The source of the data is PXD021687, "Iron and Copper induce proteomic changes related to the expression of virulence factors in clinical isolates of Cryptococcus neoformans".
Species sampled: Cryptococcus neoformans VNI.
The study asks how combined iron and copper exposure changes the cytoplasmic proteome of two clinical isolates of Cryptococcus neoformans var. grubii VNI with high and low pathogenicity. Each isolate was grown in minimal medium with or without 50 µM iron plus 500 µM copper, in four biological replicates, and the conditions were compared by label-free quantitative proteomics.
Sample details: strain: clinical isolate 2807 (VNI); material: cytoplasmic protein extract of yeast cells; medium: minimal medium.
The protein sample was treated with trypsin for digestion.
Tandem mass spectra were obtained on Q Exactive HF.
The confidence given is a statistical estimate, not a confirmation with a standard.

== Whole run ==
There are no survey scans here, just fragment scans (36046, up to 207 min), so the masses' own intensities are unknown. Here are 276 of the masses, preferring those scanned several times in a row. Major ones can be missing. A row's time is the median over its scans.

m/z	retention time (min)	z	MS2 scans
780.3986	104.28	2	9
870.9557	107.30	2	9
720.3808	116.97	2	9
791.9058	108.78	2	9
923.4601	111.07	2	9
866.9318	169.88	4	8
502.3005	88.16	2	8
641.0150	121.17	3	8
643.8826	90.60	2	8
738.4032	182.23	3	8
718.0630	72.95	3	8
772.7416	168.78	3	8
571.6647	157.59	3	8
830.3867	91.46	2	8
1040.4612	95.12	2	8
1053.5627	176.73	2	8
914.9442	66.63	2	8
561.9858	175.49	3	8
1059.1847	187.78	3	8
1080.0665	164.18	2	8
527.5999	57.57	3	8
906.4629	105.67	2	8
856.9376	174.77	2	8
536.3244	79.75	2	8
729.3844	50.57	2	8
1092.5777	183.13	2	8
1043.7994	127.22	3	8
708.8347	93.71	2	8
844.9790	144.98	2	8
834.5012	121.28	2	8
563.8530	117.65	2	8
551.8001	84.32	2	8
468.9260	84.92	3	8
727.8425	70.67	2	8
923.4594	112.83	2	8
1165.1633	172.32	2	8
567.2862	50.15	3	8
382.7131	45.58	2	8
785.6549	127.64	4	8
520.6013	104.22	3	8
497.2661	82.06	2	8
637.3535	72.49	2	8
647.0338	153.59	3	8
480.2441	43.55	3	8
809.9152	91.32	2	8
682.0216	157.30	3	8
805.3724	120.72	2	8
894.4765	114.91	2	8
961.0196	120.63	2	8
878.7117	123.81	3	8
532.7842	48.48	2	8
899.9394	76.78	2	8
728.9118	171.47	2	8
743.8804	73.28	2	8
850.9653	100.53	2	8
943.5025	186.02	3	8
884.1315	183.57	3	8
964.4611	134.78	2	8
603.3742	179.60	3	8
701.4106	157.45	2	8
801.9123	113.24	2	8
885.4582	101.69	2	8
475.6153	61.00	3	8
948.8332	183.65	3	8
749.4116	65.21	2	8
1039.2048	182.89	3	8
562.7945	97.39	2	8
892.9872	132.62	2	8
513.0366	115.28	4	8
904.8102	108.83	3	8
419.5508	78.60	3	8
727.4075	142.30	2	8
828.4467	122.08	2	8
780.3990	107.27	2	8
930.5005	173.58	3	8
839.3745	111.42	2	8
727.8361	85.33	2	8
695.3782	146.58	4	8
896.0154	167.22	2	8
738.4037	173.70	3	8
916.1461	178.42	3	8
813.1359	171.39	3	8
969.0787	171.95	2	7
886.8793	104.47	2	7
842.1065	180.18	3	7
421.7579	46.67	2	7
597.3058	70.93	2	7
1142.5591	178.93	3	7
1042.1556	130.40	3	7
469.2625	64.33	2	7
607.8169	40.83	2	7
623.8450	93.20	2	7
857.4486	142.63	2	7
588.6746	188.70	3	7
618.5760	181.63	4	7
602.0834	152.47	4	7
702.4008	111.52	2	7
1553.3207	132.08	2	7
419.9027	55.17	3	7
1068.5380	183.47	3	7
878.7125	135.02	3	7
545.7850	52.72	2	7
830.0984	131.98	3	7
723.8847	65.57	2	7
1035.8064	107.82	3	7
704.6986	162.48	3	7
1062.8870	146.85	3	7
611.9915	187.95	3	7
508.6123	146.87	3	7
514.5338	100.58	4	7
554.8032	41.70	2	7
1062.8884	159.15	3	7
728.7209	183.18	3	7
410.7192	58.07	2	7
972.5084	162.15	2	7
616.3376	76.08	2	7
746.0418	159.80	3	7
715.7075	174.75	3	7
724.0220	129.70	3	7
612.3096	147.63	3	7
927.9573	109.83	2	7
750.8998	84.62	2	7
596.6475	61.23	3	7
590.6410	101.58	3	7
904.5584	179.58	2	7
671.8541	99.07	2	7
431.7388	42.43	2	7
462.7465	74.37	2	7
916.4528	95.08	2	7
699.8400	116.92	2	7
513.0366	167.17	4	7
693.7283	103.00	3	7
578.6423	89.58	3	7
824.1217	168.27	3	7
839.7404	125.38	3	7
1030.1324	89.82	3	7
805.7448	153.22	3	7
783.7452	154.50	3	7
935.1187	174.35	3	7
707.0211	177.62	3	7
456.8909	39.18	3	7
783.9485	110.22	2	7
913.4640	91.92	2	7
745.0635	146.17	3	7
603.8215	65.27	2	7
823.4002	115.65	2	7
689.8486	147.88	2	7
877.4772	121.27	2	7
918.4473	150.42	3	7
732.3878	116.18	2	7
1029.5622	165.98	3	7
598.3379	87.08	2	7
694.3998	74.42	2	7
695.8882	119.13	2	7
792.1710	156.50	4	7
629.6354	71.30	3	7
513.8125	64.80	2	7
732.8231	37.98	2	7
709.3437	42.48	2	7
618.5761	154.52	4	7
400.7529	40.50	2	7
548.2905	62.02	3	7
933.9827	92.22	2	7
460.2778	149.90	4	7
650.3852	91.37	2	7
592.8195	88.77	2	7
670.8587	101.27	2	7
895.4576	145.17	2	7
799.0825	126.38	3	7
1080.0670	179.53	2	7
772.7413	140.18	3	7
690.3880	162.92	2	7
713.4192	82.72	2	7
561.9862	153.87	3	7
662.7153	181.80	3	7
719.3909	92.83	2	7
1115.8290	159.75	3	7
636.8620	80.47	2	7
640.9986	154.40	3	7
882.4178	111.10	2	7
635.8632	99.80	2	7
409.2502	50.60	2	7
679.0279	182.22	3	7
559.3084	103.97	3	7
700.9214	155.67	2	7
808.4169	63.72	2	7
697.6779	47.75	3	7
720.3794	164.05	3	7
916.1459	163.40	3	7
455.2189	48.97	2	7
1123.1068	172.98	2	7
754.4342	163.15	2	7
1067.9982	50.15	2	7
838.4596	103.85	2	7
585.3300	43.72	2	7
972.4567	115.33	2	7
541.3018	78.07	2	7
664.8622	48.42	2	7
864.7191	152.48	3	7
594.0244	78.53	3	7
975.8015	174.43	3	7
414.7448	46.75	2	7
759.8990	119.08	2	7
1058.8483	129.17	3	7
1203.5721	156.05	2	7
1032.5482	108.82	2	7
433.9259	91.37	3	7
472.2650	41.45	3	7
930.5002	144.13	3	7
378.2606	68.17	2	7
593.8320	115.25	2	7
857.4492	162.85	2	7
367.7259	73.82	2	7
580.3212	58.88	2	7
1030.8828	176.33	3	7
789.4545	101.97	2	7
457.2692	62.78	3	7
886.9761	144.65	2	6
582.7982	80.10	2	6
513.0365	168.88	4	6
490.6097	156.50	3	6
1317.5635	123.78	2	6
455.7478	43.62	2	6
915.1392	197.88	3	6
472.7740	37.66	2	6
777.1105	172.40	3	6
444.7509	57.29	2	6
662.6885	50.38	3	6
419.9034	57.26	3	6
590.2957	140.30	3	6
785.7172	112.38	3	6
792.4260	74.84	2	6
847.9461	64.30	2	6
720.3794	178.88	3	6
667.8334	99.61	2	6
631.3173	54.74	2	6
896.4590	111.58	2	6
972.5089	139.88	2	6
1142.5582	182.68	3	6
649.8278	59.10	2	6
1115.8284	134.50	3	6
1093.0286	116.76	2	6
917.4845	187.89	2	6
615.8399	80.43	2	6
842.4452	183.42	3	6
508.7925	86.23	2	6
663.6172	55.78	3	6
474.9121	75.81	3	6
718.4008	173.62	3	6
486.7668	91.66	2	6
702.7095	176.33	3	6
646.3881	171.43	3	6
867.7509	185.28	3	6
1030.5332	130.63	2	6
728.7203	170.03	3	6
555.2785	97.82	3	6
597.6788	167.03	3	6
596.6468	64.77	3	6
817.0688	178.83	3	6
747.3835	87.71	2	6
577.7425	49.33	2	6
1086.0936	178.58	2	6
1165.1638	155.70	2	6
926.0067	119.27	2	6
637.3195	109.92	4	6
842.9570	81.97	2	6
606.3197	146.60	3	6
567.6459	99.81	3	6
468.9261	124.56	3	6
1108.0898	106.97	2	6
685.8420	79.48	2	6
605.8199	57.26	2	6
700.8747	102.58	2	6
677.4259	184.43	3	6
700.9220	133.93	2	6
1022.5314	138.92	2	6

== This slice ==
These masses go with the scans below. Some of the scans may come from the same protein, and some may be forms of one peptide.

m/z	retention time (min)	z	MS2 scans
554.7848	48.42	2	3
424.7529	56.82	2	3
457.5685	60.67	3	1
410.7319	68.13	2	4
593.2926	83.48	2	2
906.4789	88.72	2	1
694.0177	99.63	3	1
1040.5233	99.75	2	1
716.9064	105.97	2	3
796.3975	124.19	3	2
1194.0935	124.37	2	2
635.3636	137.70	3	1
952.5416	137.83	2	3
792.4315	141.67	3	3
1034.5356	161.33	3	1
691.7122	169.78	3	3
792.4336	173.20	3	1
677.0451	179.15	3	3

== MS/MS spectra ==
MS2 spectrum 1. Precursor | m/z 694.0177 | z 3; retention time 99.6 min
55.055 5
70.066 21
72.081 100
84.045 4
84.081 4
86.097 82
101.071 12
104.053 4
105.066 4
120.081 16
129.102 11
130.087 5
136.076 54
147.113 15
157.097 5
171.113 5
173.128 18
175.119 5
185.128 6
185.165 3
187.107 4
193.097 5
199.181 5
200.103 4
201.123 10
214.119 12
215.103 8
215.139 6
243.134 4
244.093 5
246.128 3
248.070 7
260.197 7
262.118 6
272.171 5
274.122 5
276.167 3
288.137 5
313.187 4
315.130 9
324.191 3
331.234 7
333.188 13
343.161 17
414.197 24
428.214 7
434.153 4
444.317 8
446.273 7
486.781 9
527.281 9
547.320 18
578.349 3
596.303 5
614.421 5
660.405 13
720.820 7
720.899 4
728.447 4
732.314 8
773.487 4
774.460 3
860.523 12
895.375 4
Peak assignments: y1 = 147.113, y2 = 260.197, y3 = 331.234, y4 = 444.317, y6 = 614.421, y7 = 774.460, y9 2+ = 486.781, b2 = 274.122, b3 = 434.153, b7 = 732.314, b8 = 895.375, y1-H2O = 129.102, y1-NH3 = 130.087, a2 = 246.128, internal VG = 157.097, internal IG = 171.113, internal IA = 185.128, internal VGG = 214.119, immonium P = 70.066, immonium V = 72.081, immonium K-NH3 = 84.081, immonium L/I = 86.097, immonium Y = 136.076
Candidate sequences: {"IC[Carbamidomethyl]C[Carbamidomethyl]IGAGYVGGPTC[Carbamidomethyl]AVIALK": 0.99}

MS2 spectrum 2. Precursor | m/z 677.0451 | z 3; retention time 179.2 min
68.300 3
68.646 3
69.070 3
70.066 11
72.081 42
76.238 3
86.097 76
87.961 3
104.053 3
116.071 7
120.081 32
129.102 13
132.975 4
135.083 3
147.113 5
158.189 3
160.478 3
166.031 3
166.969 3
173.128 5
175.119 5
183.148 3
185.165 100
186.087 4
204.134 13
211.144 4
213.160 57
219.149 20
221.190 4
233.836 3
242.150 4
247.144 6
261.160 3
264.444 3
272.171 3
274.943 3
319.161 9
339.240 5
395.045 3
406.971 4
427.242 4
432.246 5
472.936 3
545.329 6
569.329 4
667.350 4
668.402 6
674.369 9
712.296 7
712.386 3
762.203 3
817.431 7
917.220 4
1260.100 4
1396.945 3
Peak assignments: no ion series assigned
Candidate sequences: unidentified

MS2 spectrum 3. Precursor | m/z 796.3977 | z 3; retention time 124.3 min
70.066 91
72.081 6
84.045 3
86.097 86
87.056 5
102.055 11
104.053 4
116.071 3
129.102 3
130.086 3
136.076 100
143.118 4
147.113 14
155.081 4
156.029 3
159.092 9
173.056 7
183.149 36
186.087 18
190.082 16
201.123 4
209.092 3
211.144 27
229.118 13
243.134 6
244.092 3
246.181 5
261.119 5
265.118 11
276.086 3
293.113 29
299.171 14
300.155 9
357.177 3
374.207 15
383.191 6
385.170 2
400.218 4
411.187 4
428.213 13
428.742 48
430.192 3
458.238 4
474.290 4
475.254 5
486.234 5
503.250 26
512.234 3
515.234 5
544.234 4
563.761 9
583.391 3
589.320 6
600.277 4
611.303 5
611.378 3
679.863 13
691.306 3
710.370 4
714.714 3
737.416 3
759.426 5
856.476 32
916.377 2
Peak assignments: y1 = 147.113, y2 = 246.181, y4 = 474.290, y5 = 589.320, y7 = 759.426, y8 = 856.476, y8 2+ = 428.742, y12 2+ = 679.863, b2 = 229.118, b3 = 300.155, b4 = 486.234, b5 = 600.277, b8 = 916.377, y1-H2O = 129.102, y1-NH3 = 130.086, a2 = 201.123, a4 = 458.238, internal PG = 155.081, internal LP-CO = 183.149, internal LP = 211.144, internal YE-CO = 265.118, internal YE = 293.113, internal PIY = 374.207, internal PGLD = 383.191, internal SDNL = 430.192, internal PIYE = 503.250, internal PGLDE = 512.234, internal PGLDEV = 611.303, immonium P = 70.066, immonium V = 72.081, immonium E-H2O = 84.045, immonium L/I = 86.097, immonium N = 87.056, immonium E = 102.055, immonium Y = 136.076, immonium W = 159.092
Candidate sequences: {"IDAWNSDNLPIYEPGLDEVVK": 0.99}

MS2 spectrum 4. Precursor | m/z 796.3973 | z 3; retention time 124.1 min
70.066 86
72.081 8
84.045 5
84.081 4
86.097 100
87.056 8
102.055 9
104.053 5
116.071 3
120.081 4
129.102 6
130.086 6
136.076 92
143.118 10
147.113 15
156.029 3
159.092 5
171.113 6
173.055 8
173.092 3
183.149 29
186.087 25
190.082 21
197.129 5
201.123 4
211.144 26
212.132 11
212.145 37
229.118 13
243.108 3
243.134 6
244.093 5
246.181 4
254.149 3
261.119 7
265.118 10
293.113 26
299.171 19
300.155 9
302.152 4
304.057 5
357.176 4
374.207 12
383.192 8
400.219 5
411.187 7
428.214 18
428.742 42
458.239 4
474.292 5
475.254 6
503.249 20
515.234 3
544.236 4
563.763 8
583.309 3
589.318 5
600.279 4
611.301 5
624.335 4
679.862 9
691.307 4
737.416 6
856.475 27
Same precursor as scan 3 and at about the same time. The peaks in common include that scan's b5, y1, y2, y4, y5, y8, y8 2+ and y12 2+.
Peak assignments: y1 = 147.113, y2 = 246.181, y4 = 474.292, y5 = 589.318, y8 = 856.475, y8 2+ = 428.742, y12 2+ = 679.862, b2 = 229.118, b3 = 300.155, b5 = 600.279, y1-H2O = 129.102, y1-NH3 = 130.086, a2 = 201.123, internal GL-CO = 143.118, internal GL = 171.113, internal LP-CO = 183.149, internal LP = 211.144, internal YE-CO = 265.118, internal YE = 293.113, internal PIY = 374.207, internal PGLD = 383.192, internal PIYE = 503.249, internal PGLDEV = 611.301, immonium P = 70.066, immonium V = 72.081, immonium E-H2O = 84.045, immonium K-NH3 = 84.081, immonium L/I = 86.097, immonium N = 87.056, immonium E = 102.055, immonium Y = 136.076, immonium W = 159.092
Candidate sequences: {"IDAWNSDNLPIYEPGLDEVVK": 0.90}

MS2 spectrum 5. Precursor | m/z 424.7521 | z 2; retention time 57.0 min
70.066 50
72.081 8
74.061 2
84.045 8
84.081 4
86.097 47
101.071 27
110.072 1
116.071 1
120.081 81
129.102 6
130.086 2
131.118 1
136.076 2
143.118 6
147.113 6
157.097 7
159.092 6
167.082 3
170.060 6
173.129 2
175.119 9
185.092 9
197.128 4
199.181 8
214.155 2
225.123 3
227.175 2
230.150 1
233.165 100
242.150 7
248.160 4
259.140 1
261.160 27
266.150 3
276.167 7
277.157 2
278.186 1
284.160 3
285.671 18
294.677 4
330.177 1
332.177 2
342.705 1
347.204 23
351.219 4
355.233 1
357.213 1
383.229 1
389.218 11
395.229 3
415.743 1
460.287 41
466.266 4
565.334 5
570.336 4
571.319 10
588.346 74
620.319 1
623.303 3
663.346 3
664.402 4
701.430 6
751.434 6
Peak assignments: y1 = 175.119, y2 = 276.167, y3 = 347.204, y4 = 460.287, y5 = 588.346, y5 2+ = 294.677, y6 = 701.430, y6 2+ = 351.219, b2 = 261.160, b3 = 389.218, y2-NH3 = 259.140, y3-NH3 = 330.177, y5-H2O = 570.336, y5-NH3 = 571.319, y5-H2O 2+ = 285.671, y6-NH3 2+ = 342.705, a2 = 233.165, p-H2O 2+ = 415.743, internal LQ-CO = 214.155, internal LQ = 242.150, internal LQL = 355.233, immonium T = 74.061, immonium Q-NH3 = 84.045, immonium L/I = 86.097, immonium Q = 101.071, immonium F = 120.081
Candidate sequences: {"FLQLATR": 0.99}

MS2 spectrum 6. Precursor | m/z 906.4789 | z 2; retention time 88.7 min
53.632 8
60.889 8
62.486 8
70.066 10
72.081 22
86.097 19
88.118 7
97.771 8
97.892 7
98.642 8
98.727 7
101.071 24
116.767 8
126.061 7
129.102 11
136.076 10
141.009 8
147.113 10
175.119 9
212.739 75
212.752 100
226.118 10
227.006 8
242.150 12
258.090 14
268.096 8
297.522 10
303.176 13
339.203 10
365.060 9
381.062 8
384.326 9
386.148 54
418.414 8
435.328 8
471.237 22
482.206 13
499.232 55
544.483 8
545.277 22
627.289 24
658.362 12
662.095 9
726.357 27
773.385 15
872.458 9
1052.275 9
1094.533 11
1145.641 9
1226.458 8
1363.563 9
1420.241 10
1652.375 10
Peak assignments: y1 = 175.119, y2 = 303.176, y4 = 545.277, y5 = 658.362, y6 = 773.385, y7 = 872.458, b2 = 258.090, b3 = 386.148, b4 = 499.232, b5 = 627.289, b6 = 726.357, b4-NH3 = 482.206, a4 = 471.237, internal PQI = 339.203, immonium P = 70.066, immonium V = 72.081, immonium L/I = 86.097, immonium Q = 101.071
Candidate sequences: {"C[Carbamidomethyl]PQIQVTIVDLNQQR": 0.99}

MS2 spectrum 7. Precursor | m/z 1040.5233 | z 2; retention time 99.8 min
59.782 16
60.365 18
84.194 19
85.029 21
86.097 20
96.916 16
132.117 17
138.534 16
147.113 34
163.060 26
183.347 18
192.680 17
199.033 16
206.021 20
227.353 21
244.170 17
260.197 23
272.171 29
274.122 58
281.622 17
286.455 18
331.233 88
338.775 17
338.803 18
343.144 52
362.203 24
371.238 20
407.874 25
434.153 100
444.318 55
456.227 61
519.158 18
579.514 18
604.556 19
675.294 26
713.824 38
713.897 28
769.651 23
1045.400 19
Same neutral mass as scan 1, in a different charge state and at about the same time. The peaks in common include scan 1's b2, b3, y1, y2, y3 and y4.
Peak assignments: y1 = 147.113, y2 = 260.197, y3 = 331.233, y4 = 444.318, b2 = 274.122, b3 = 434.153, b6 = 675.294, immonium L/I = 86.097
Candidate sequences: {"IC[Carbamidomethyl]C[Carbamidomethyl]IGAGYVGGPTC[Carbamidomethyl]AVIALK": 0.90}

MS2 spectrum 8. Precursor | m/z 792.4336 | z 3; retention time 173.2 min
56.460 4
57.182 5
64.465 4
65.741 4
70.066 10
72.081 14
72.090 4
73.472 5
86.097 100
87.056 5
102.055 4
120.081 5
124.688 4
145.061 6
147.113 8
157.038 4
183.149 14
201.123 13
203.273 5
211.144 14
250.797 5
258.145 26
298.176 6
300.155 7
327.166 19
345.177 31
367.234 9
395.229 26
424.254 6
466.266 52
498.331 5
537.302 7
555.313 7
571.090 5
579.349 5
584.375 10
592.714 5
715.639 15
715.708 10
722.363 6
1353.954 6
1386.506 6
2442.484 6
Peak assignments: y1 = 147.113, b2 = 145.061, b3 = 258.145, b4 = 345.177, b6 = 555.313, b4-H2O = 327.166, b6-H2O = 537.302, internal PL-CO = 183.149, internal LS = 201.123, internal PL = 211.144, internal LSP = 298.176, internal DLA = 300.155, internal SPLP = 395.229, immonium P = 70.066, immonium V = 72.081, immonium L/I = 86.097, immonium N = 87.056, immonium E = 102.055
Candidate sequences: {"SGLSPLPSNSAELVDLAVHVIEK": 0.60}

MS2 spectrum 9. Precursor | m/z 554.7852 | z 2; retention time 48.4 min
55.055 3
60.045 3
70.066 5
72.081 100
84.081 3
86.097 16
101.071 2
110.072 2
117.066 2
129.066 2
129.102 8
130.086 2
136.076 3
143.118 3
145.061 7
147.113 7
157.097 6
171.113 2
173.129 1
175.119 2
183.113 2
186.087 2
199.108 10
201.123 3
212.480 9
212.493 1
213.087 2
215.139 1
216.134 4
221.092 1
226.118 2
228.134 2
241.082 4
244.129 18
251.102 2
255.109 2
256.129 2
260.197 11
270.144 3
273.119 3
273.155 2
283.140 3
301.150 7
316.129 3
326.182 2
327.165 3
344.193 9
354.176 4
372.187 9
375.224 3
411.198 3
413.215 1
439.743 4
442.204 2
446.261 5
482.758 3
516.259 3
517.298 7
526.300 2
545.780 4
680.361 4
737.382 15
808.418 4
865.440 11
Peak assignments: y1 = 147.113, y2 = 260.197, y3 = 375.224, y4 = 446.261, y5 = 517.298, y6 = 680.361, y7 = 737.382, y8 = 808.418, y9 = 865.440, y10 2+ = 482.758, b2 = 145.061, b3 = 244.129, b4 = 301.150, b5 = 372.187, y1-H2O = 129.102, y1-NH3 = 130.086, b3-H2O = 226.118, b4-H2O = 283.140, b5-H2O = 354.176, b6-H2O = 411.198, a1 = 60.045, a2 = 117.066, a3 = 216.134, a4 = 273.155, a5 = 344.193, p-H2O 2+ = 545.780, internal GA-CO = 101.071, internal GA = 129.066, internal GV = 157.097, internal GAG = 186.087, internal GY = 221.092, internal VGA = 228.134, immonium V = 72.081, immonium K-NH3 = 84.081, immonium L/I = 86.097, immonium Y = 136.076
Candidate sequences: {"SGVGAGYAADLK": 0.99}

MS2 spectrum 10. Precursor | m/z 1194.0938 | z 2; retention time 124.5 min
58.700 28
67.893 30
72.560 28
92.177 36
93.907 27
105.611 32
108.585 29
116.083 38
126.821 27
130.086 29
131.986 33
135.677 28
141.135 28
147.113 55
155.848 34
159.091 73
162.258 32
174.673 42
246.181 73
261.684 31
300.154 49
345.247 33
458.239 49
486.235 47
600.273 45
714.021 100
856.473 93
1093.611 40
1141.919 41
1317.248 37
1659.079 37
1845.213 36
The same neutral mass as scan 3, in a different charge state and at about the same time. Recurring here: that scan's b3, b4, b5, y1, y2 and y8.
Peak assignments: y1 = 147.113, y2 = 246.181, y3 = 345.247, y8 = 856.473, b3 = 300.154, b4 = 486.235, b5 = 600.273, y1-NH3 = 130.086, a4 = 458.239, immonium W = 159.091
Candidate sequences: {"IDAWNSDNLPIYEPGLDEVVK": 0.90}

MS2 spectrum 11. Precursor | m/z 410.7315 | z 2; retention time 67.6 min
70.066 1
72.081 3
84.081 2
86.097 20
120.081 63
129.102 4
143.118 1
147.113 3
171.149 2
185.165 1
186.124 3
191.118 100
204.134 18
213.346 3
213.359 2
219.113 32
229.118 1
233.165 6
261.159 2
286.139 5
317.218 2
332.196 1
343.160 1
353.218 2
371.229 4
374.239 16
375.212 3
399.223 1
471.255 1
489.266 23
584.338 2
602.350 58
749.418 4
Peak assignments: y1 = 147.113, y2 = 204.134, y4 = 374.239, y5 2+ = 261.159, b2 = 229.118, y1-H2O = 129.102, y2-H2O = 186.124, immonium V = 72.081, immonium K-NH3 = 84.081, immonium L/I = 86.097, immonium F = 120.081
Candidate sequences: {"IDAFVAGK": 0.55, "LFDQIGK": 0.25}
Another sequence also explains some of the peaks.

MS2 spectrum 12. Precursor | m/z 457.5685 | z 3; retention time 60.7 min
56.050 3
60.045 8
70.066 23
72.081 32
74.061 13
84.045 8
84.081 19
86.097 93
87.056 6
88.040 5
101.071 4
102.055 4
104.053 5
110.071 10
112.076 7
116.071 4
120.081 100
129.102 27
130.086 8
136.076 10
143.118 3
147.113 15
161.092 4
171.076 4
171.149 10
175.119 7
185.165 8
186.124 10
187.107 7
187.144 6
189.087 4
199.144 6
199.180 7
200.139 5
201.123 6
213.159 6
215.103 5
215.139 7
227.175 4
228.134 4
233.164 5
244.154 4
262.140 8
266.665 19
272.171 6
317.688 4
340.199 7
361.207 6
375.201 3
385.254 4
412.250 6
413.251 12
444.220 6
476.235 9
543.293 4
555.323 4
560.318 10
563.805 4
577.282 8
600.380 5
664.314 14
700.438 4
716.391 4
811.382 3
Peak assignments: y1 = 147.113, y1 2+ = 74.061, y2 = 262.140, y3 = 361.207, y4 = 476.235, y5 = 577.282, y6 = 664.314, y7 = 811.382, b2 = 186.124, b4 = 413.251, b5 = 560.318, y1-H2O = 129.102, y1-NH3 = 130.086, b5-NH3 = 543.293, a3 = 272.171, a4 = 385.254, internal ST-CO = 161.092, internal ST-H2O = 171.076, internal DV-CO = 187.107, internal ST = 189.087, internal NL-CO = 200.139, internal DV = 215.103, internal NL = 228.134, internal NLF = 375.201, immonium S = 60.045, immonium V = 72.081, immonium K-NH3 = 84.081, immonium L/I = 86.097, immonium N = 87.056, immonium D = 88.040, immonium F = 120.081
Candidate sequences: {"GKNLFFSTDVDK": 0.99}

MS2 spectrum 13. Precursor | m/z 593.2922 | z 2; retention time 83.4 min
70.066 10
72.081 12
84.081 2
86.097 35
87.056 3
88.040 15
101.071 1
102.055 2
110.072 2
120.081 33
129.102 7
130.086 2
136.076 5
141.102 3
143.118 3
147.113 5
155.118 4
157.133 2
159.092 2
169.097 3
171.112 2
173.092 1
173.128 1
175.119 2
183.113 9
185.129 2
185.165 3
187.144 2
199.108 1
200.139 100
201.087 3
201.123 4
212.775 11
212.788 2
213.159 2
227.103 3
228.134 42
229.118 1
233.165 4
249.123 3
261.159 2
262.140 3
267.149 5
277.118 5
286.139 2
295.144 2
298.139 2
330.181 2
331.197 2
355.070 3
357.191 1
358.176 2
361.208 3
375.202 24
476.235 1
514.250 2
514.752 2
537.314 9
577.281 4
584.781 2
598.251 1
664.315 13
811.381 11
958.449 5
Against scan 12, the neutral mass is about 185.11 Da lighter. Shared peaks include that scan's y1, y2, y3, y4, y5, y6 and y7. Moved by the same mass: that scan's b4 to 228.134 (b2 here), b5 to 375.202 (b3 here).
Peak assignments: y1 = 147.113, y2 = 262.140, y3 = 361.208, y4 = 476.235, y5 = 577.281, y6 = 664.315, y7 = 811.381, y8 = 958.449, b2 = 228.134, b3 = 375.202, y1-H2O = 129.102, y1-NH3 = 130.086, b3-H2O = 357.191, b3-NH3 = 358.176, a1 = 87.056, a2 = 200.139, p-NH3 2+ = 584.781, internal LF-CO = 233.165, internal LF = 261.159, internal FF-CO = 267.149, internal FF = 295.144, immonium V = 72.081, immonium K-NH3 = 84.081, immonium L/I = 86.097, immonium D = 88.040, immonium F = 120.081
Candidate sequences: {"NLFFSTDVDK": 0.99}

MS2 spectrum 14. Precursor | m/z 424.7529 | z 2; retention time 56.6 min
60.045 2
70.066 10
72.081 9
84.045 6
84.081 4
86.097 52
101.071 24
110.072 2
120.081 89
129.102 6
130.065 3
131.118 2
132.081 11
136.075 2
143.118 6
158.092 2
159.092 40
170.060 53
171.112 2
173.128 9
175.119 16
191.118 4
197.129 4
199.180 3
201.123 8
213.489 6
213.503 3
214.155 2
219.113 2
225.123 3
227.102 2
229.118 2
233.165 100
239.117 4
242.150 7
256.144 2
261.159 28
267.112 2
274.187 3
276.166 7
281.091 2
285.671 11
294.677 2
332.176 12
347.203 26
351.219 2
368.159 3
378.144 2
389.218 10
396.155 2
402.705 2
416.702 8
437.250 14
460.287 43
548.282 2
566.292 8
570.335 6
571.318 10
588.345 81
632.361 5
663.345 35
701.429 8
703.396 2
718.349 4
The same precursor as scan 5 and at about the same time. Shared peaks include that scan's y1, y2, y3, y4, y5, y5 2+, y6 and y6 2+.
Peak assignments: y1 = 175.119, y2 = 276.166, y3 = 347.203, y4 = 460.287, y5 = 588.345, y5 2+ = 294.677, y6 = 701.429, y6 2+ = 351.219, b2 = 261.159, b3 = 389.218, y1-NH3 = 158.092, y5-H2O = 570.335, y5-NH3 = 571.318, y5-H2O 2+ = 285.671, a2 = 233.165, internal LQ-CO = 214.155, internal LQ = 242.150, immonium Q-NH3 = 84.045, immonium L/I = 86.097, immonium Q = 101.071, immonium F = 120.081
Candidate sequences: {"FLQLATR": 0.99}

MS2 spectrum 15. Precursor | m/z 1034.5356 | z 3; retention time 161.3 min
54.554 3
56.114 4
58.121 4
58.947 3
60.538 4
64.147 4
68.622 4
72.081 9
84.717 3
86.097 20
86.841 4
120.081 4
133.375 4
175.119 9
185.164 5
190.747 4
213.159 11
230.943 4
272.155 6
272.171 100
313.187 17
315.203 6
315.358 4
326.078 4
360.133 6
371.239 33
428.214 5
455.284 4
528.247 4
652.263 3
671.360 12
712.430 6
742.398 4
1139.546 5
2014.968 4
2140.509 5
Peak assignments: y1 = 175.119, y2 = 272.171, y3 = 371.239, y5 = 671.360, y6 = 742.398, b2 = 213.159, a2 = 185.164, internal QAL = 313.187, internal AC[Carbamidomethyl]Q = 360.133, immonium V = 72.081, immonium L/I = 86.097
Candidate sequences: {"VLIGSLQTQQGINAC[Carbamidomethyl]QALSDVYANWVPR": 0.60}

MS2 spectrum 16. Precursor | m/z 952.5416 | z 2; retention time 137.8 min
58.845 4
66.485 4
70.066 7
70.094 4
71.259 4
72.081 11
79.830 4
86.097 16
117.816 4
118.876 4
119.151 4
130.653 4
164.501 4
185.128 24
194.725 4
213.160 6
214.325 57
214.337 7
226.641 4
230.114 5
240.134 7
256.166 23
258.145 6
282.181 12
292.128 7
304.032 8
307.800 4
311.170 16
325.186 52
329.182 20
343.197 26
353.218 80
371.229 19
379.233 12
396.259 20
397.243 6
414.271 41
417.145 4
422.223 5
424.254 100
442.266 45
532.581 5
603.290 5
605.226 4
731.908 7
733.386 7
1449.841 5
Peak assignments: y4 = 422.223, y13 2+ = 731.908, b2 = 185.128, b3 = 256.166, b4 = 343.197, b5 = 442.266, b4-H2O = 325.186, b5-H2O = 424.254, a5 = 414.271, internal AAS = 230.114, internal ASV-H2O = 240.134, internal ASV = 258.145, internal VPN = 311.170, internal AASV = 329.182, immonium P = 70.066, immonium V = 72.081, immonium L/I = 86.097
Candidate sequences: {"LAASVPNLFILETLSSTK": 0.90}

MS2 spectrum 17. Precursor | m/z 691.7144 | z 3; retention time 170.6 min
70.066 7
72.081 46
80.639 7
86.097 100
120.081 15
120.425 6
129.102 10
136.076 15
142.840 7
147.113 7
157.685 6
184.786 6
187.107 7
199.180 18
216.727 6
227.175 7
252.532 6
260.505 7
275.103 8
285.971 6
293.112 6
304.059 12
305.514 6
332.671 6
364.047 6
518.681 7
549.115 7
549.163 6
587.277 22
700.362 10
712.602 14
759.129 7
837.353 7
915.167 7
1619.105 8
Peak assignments: no ion series assigned
Candidate sequences: unassigned

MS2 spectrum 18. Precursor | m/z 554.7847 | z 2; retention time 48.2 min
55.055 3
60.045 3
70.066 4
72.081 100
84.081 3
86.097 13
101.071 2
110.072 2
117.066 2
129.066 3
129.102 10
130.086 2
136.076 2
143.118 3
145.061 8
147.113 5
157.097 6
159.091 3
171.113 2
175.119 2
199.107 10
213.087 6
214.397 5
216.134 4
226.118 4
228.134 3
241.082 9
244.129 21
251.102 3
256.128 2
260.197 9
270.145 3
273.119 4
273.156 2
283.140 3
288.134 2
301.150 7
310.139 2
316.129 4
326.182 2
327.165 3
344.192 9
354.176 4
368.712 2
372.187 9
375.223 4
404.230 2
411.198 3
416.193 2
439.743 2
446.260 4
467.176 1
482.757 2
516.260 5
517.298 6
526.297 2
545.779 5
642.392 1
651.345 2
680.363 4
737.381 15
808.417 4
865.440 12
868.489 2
The same precursor as scan 9 and at about the same time. Shared peaks include that scan's y3, y4, y5, y6, y7, y8, y9 and y10 2+.
Peak assignments: y1 = 147.113, y2 = 260.197, y3 = 375.223, y4 = 446.260, y5 = 517.298, y6 = 680.363, y7 = 737.381, y8 = 808.417, y9 = 865.440, y10 2+ = 482.757, b2 = 145.061, b3 = 244.129, b4 = 301.150, b5 = 372.187, y1-H2O = 129.102, y1-NH3 = 130.086, b3-H2O = 226.118, b4-H2O = 283.140, b5-H2O = 354.176, b6-H2O = 411.198, a1 = 60.045, a2 = 117.066, a3 = 216.134, a4 = 273.156, a5 = 344.192, p-H2O 2+ = 545.779, internal GA-CO = 101.071, internal GA = 129.066, internal GV = 157.097, internal VGA = 228.134, immonium V = 72.081, immonium K-NH3 = 84.081, immonium L/I = 86.097, immonium Y = 136.076
Candidate sequences: {"SGVGAGYAADLK": 0.99}

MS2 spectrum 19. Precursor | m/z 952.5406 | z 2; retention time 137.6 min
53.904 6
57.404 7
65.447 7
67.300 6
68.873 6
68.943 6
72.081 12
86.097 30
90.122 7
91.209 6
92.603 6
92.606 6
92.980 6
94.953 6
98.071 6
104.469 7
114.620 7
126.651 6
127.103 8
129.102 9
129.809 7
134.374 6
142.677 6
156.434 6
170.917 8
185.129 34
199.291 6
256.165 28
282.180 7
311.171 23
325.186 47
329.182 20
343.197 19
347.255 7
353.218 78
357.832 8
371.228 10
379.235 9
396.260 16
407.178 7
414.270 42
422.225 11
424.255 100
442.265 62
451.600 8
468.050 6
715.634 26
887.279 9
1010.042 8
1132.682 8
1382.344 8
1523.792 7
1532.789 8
The same precursor as scan 16 and at about the same time. Recurring here: that scan's b2, b3, b4, b5 and y4.
Peak assignments: y4 = 422.225, b2 = 185.129, b3 = 256.165, b4 = 343.197, b5 = 442.265, y1-H2O = 129.102, b4-H2O = 325.186, b5-H2O = 424.255, a5 = 414.270, internal VPN = 311.171, internal AASV = 329.182, immonium V = 72.081, immonium L/I = 86.097
Candidate sequences: {"LAASVPNLFILETLSSTK": 0.90}

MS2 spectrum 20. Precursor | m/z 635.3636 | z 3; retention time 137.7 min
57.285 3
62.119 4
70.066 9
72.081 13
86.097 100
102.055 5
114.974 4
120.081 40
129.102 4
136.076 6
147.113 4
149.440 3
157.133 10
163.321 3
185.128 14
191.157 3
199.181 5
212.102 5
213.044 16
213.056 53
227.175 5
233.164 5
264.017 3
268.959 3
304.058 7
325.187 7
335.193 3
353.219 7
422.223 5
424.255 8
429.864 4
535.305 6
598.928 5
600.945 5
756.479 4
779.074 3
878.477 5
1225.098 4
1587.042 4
Peak assignments: y1 = 147.113, y3 = 335.193, y4 = 422.223, y5 = 535.305, y8 = 878.477, b2 = 185.128, y1-H2O = 129.102, b4-H2O = 325.187, b5-H2O = 424.255, a2 = 157.133, internal IL-CO = 199.181, internal PN = 212.102, internal IL = 227.175, immonium P = 70.066, immonium V = 72.081, immonium L/I = 86.097, immonium E = 102.055, immonium F = 120.081
Candidate sequences: {"LAASVPNLFILETLSSTK": 0.90}

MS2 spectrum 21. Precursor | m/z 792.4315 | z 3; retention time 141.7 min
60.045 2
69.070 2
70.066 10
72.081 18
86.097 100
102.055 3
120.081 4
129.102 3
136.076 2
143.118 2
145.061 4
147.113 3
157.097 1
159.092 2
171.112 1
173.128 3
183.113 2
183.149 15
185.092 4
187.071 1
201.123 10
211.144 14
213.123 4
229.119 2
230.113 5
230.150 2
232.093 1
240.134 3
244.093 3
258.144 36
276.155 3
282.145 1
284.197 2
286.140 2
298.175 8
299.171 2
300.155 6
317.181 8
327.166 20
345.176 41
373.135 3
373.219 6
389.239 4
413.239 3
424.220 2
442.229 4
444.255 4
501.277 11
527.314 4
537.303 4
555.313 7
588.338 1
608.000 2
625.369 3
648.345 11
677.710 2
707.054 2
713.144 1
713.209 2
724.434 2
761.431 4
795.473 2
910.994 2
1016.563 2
Peak assignments: y1 = 147.113, y2 = 276.155, y3 = 389.239, y5 = 625.369, y6 = 724.434, y7 = 795.473, y17 2+ = 910.994, b2 = 145.061, b3 = 258.144, b4 = 345.176, b5 = 442.229, b6 = 555.313, y1-H2O = 129.102, b3-H2O = 240.134, b4-H2O = 327.166, b5-H2O = 424.220, b6-H2O = 537.303, a1 = 60.045, a3 = 230.150, a4 = 317.181, a6 = 527.314, internal GL-CO = 143.118, internal SP-CO = 157.097, internal GL = 171.112, internal LS-CO = 173.128, internal LS-H2O = 183.113, internal PL-CO = 183.149, internal SP = 185.092, internal LS = 201.123, internal PL = 211.144, internal DL = 229.119, internal LAV = 284.197, internal LSP = 298.175, internal DLA = 300.155, internal AELV = 413.239, immonium P = 70.066, immonium V = 72.081, immonium L/I = 86.097, immonium E = 102.055
Candidate sequences: {"SGLSPLPSNSAELVDLAVHVIEK": 0.99}

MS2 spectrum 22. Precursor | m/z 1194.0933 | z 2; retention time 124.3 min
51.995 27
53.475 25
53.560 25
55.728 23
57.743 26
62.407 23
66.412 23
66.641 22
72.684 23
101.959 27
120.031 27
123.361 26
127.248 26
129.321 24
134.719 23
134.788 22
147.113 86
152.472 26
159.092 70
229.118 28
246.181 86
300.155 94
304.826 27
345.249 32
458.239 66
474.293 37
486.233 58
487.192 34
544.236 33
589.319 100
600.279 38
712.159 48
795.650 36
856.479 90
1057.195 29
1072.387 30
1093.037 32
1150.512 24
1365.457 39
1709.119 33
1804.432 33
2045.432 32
The same neutral mass as scan 3, in a different charge state and at about the same time. The peaks in common include that scan's b3, b4, b5, y1, y2, y4, y5 and y8.
Peak assignments: y1 = 147.113, y2 = 246.181, y3 = 345.249, y4 = 474.293, y5 = 589.319, y8 = 856.479, b2 = 229.118, b3 = 300.155, b4 = 486.233, b5 = 600.279, a4 = 458.239, internal DAWN = 487.192, immonium W = 159.092
Candidate sequences: {"IDAWNSDNLPIYEPGLDEVVK": 0.99}

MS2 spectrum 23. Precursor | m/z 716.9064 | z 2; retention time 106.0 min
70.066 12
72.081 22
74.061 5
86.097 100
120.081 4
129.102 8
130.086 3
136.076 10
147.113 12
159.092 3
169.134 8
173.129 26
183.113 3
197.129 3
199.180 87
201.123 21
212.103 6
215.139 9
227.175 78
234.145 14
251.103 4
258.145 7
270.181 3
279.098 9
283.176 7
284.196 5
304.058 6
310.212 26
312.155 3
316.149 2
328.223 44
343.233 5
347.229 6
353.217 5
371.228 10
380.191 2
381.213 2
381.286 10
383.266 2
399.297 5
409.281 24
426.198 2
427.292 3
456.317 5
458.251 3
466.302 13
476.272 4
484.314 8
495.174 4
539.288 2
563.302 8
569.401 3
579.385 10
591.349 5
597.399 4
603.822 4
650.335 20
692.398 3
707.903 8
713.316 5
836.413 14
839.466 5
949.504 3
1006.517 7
Peak assignments: y1 = 147.113, y2 = 234.145, y3 = 347.229, y4 = 476.272, y5 = 563.302, y6 = 650.335, y7 = 836.413, y8 = 949.504, y9 = 1006.517, y11 2+ = 603.822, b2 = 227.175, b3 = 328.223, b4 = 427.292, b5 = 484.314, b6 = 597.399, y1-H2O = 129.102, y1-NH3 = 130.086, b3-H2O = 310.212, b4-H2O = 409.281, b5-H2O = 466.302, b6-H2O = 579.385, a2 = 199.180, a4 = 399.297, a5 = 456.317, a6 = 569.401, p-H2O 2+ = 707.903, internal TV-CO = 173.129, internal TV-H2O = 183.113, internal LT-H2O = 197.129, internal TV = 201.123, internal LT = 215.139, internal TVG = 258.145, internal VGL = 270.181, internal LTVG = 371.228, immonium V = 72.081, immonium T = 74.061, immonium L/I = 86.097, immonium W = 159.092
Candidate sequences: {"ILTVGLWSSELSK": 0.99}

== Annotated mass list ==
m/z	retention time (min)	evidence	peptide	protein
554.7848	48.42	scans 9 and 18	SGVGAGYAADLK	UDP-glucose 6-dehydrogenase (J9VR87)
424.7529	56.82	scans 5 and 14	FLQLATR	UDP-glucose 6-dehydrogenase (J9VR87)
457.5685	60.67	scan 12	GKNLFFSTDVDK	UDP-glucose 6-dehydrogenase (J9VR87)
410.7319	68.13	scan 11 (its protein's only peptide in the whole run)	IDAFVAGK (uncertain)	Endoplasmic reticulum protein (J9VMY8), if the peptide is right (rests on one peptide)
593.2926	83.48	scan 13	NLFFSTDVDK	UDP-glucose 6-dehydrogenase (J9VR87)
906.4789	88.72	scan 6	C[Carbamidomethyl]PQIQVTIVDLNQQR	UDP-glucose 6-dehydrogenase (J9VR87)
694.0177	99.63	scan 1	IC[Carbamidomethyl]C[Carbamidomethyl]IGAGYVGGPTC[Carbamidomethyl]AVIALK	UDP-glucose 6-dehydrogenase (J9VR87)
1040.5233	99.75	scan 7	IC[Carbamidomethyl]C[Carbamidomethyl]IGAGYVGGPTC[Carbamidomethyl]AVIALK	UDP-glucose 6-dehydrogenase (J9VR87)
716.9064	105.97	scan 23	ILTVGLWSSELSK	UDP-glucose 6-dehydrogenase (J9VR87)
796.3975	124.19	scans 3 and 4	IDAWNSDNLPIYEPGLDEVVK	UDP-glucose 6-dehydrogenase (J9VR87)
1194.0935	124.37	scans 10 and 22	IDAWNSDNLPIYEPGLDEVVK	UDP-glucose 6-dehydrogenase (J9VR87)
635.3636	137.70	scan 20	LAASVPNLFILETLSSTK	Pyridoxal phosphate homeostasis protein (J9VZF5)
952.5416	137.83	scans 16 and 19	LAASVPNLFILETLSSTK	Pyridoxal phosphate homeostasis protein (J9VZF5)
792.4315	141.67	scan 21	SGLSPLPSNSAELVDLAVHVIEK	Pyridoxal phosphate homeostasis protein (J9VZF5)
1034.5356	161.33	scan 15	VLIGSLQTQQGINAC[Carbamidomethyl]QALSDVYANWVPR (uncertain)	UDP-glucose 6-dehydrogenase (J9VR87), if the peptide is right
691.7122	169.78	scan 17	unknown	-
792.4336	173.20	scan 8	SGLSPLPSNSAELVDLAVHVIEK (uncertain)	Pyridoxal phosphate homeostasis protein (J9VZF5), if the peptide is right
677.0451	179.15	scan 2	unknown	-

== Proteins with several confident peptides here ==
- Scans 1, 3, 4, 5, 6, 7, 9, 10, 12, 13, 14, 18, 22 and 23: 8 peptides of UDP-glucose 6-dehydrogenase (CNAG_04969, J9VR87). These scans cover residues 9-64, 68-79, 98-116 and 210-222 of its 468 residues. Scan 15 may belong here too.
- Scans 16, 19, 20 and 21: 2 peptides of Pyridoxal phosphate homeostasis protein (CNAG_04399, J9VZF5). These scans cover residues 97-114 and 146-168 of its 259 residues. Scan 8 may belong here too.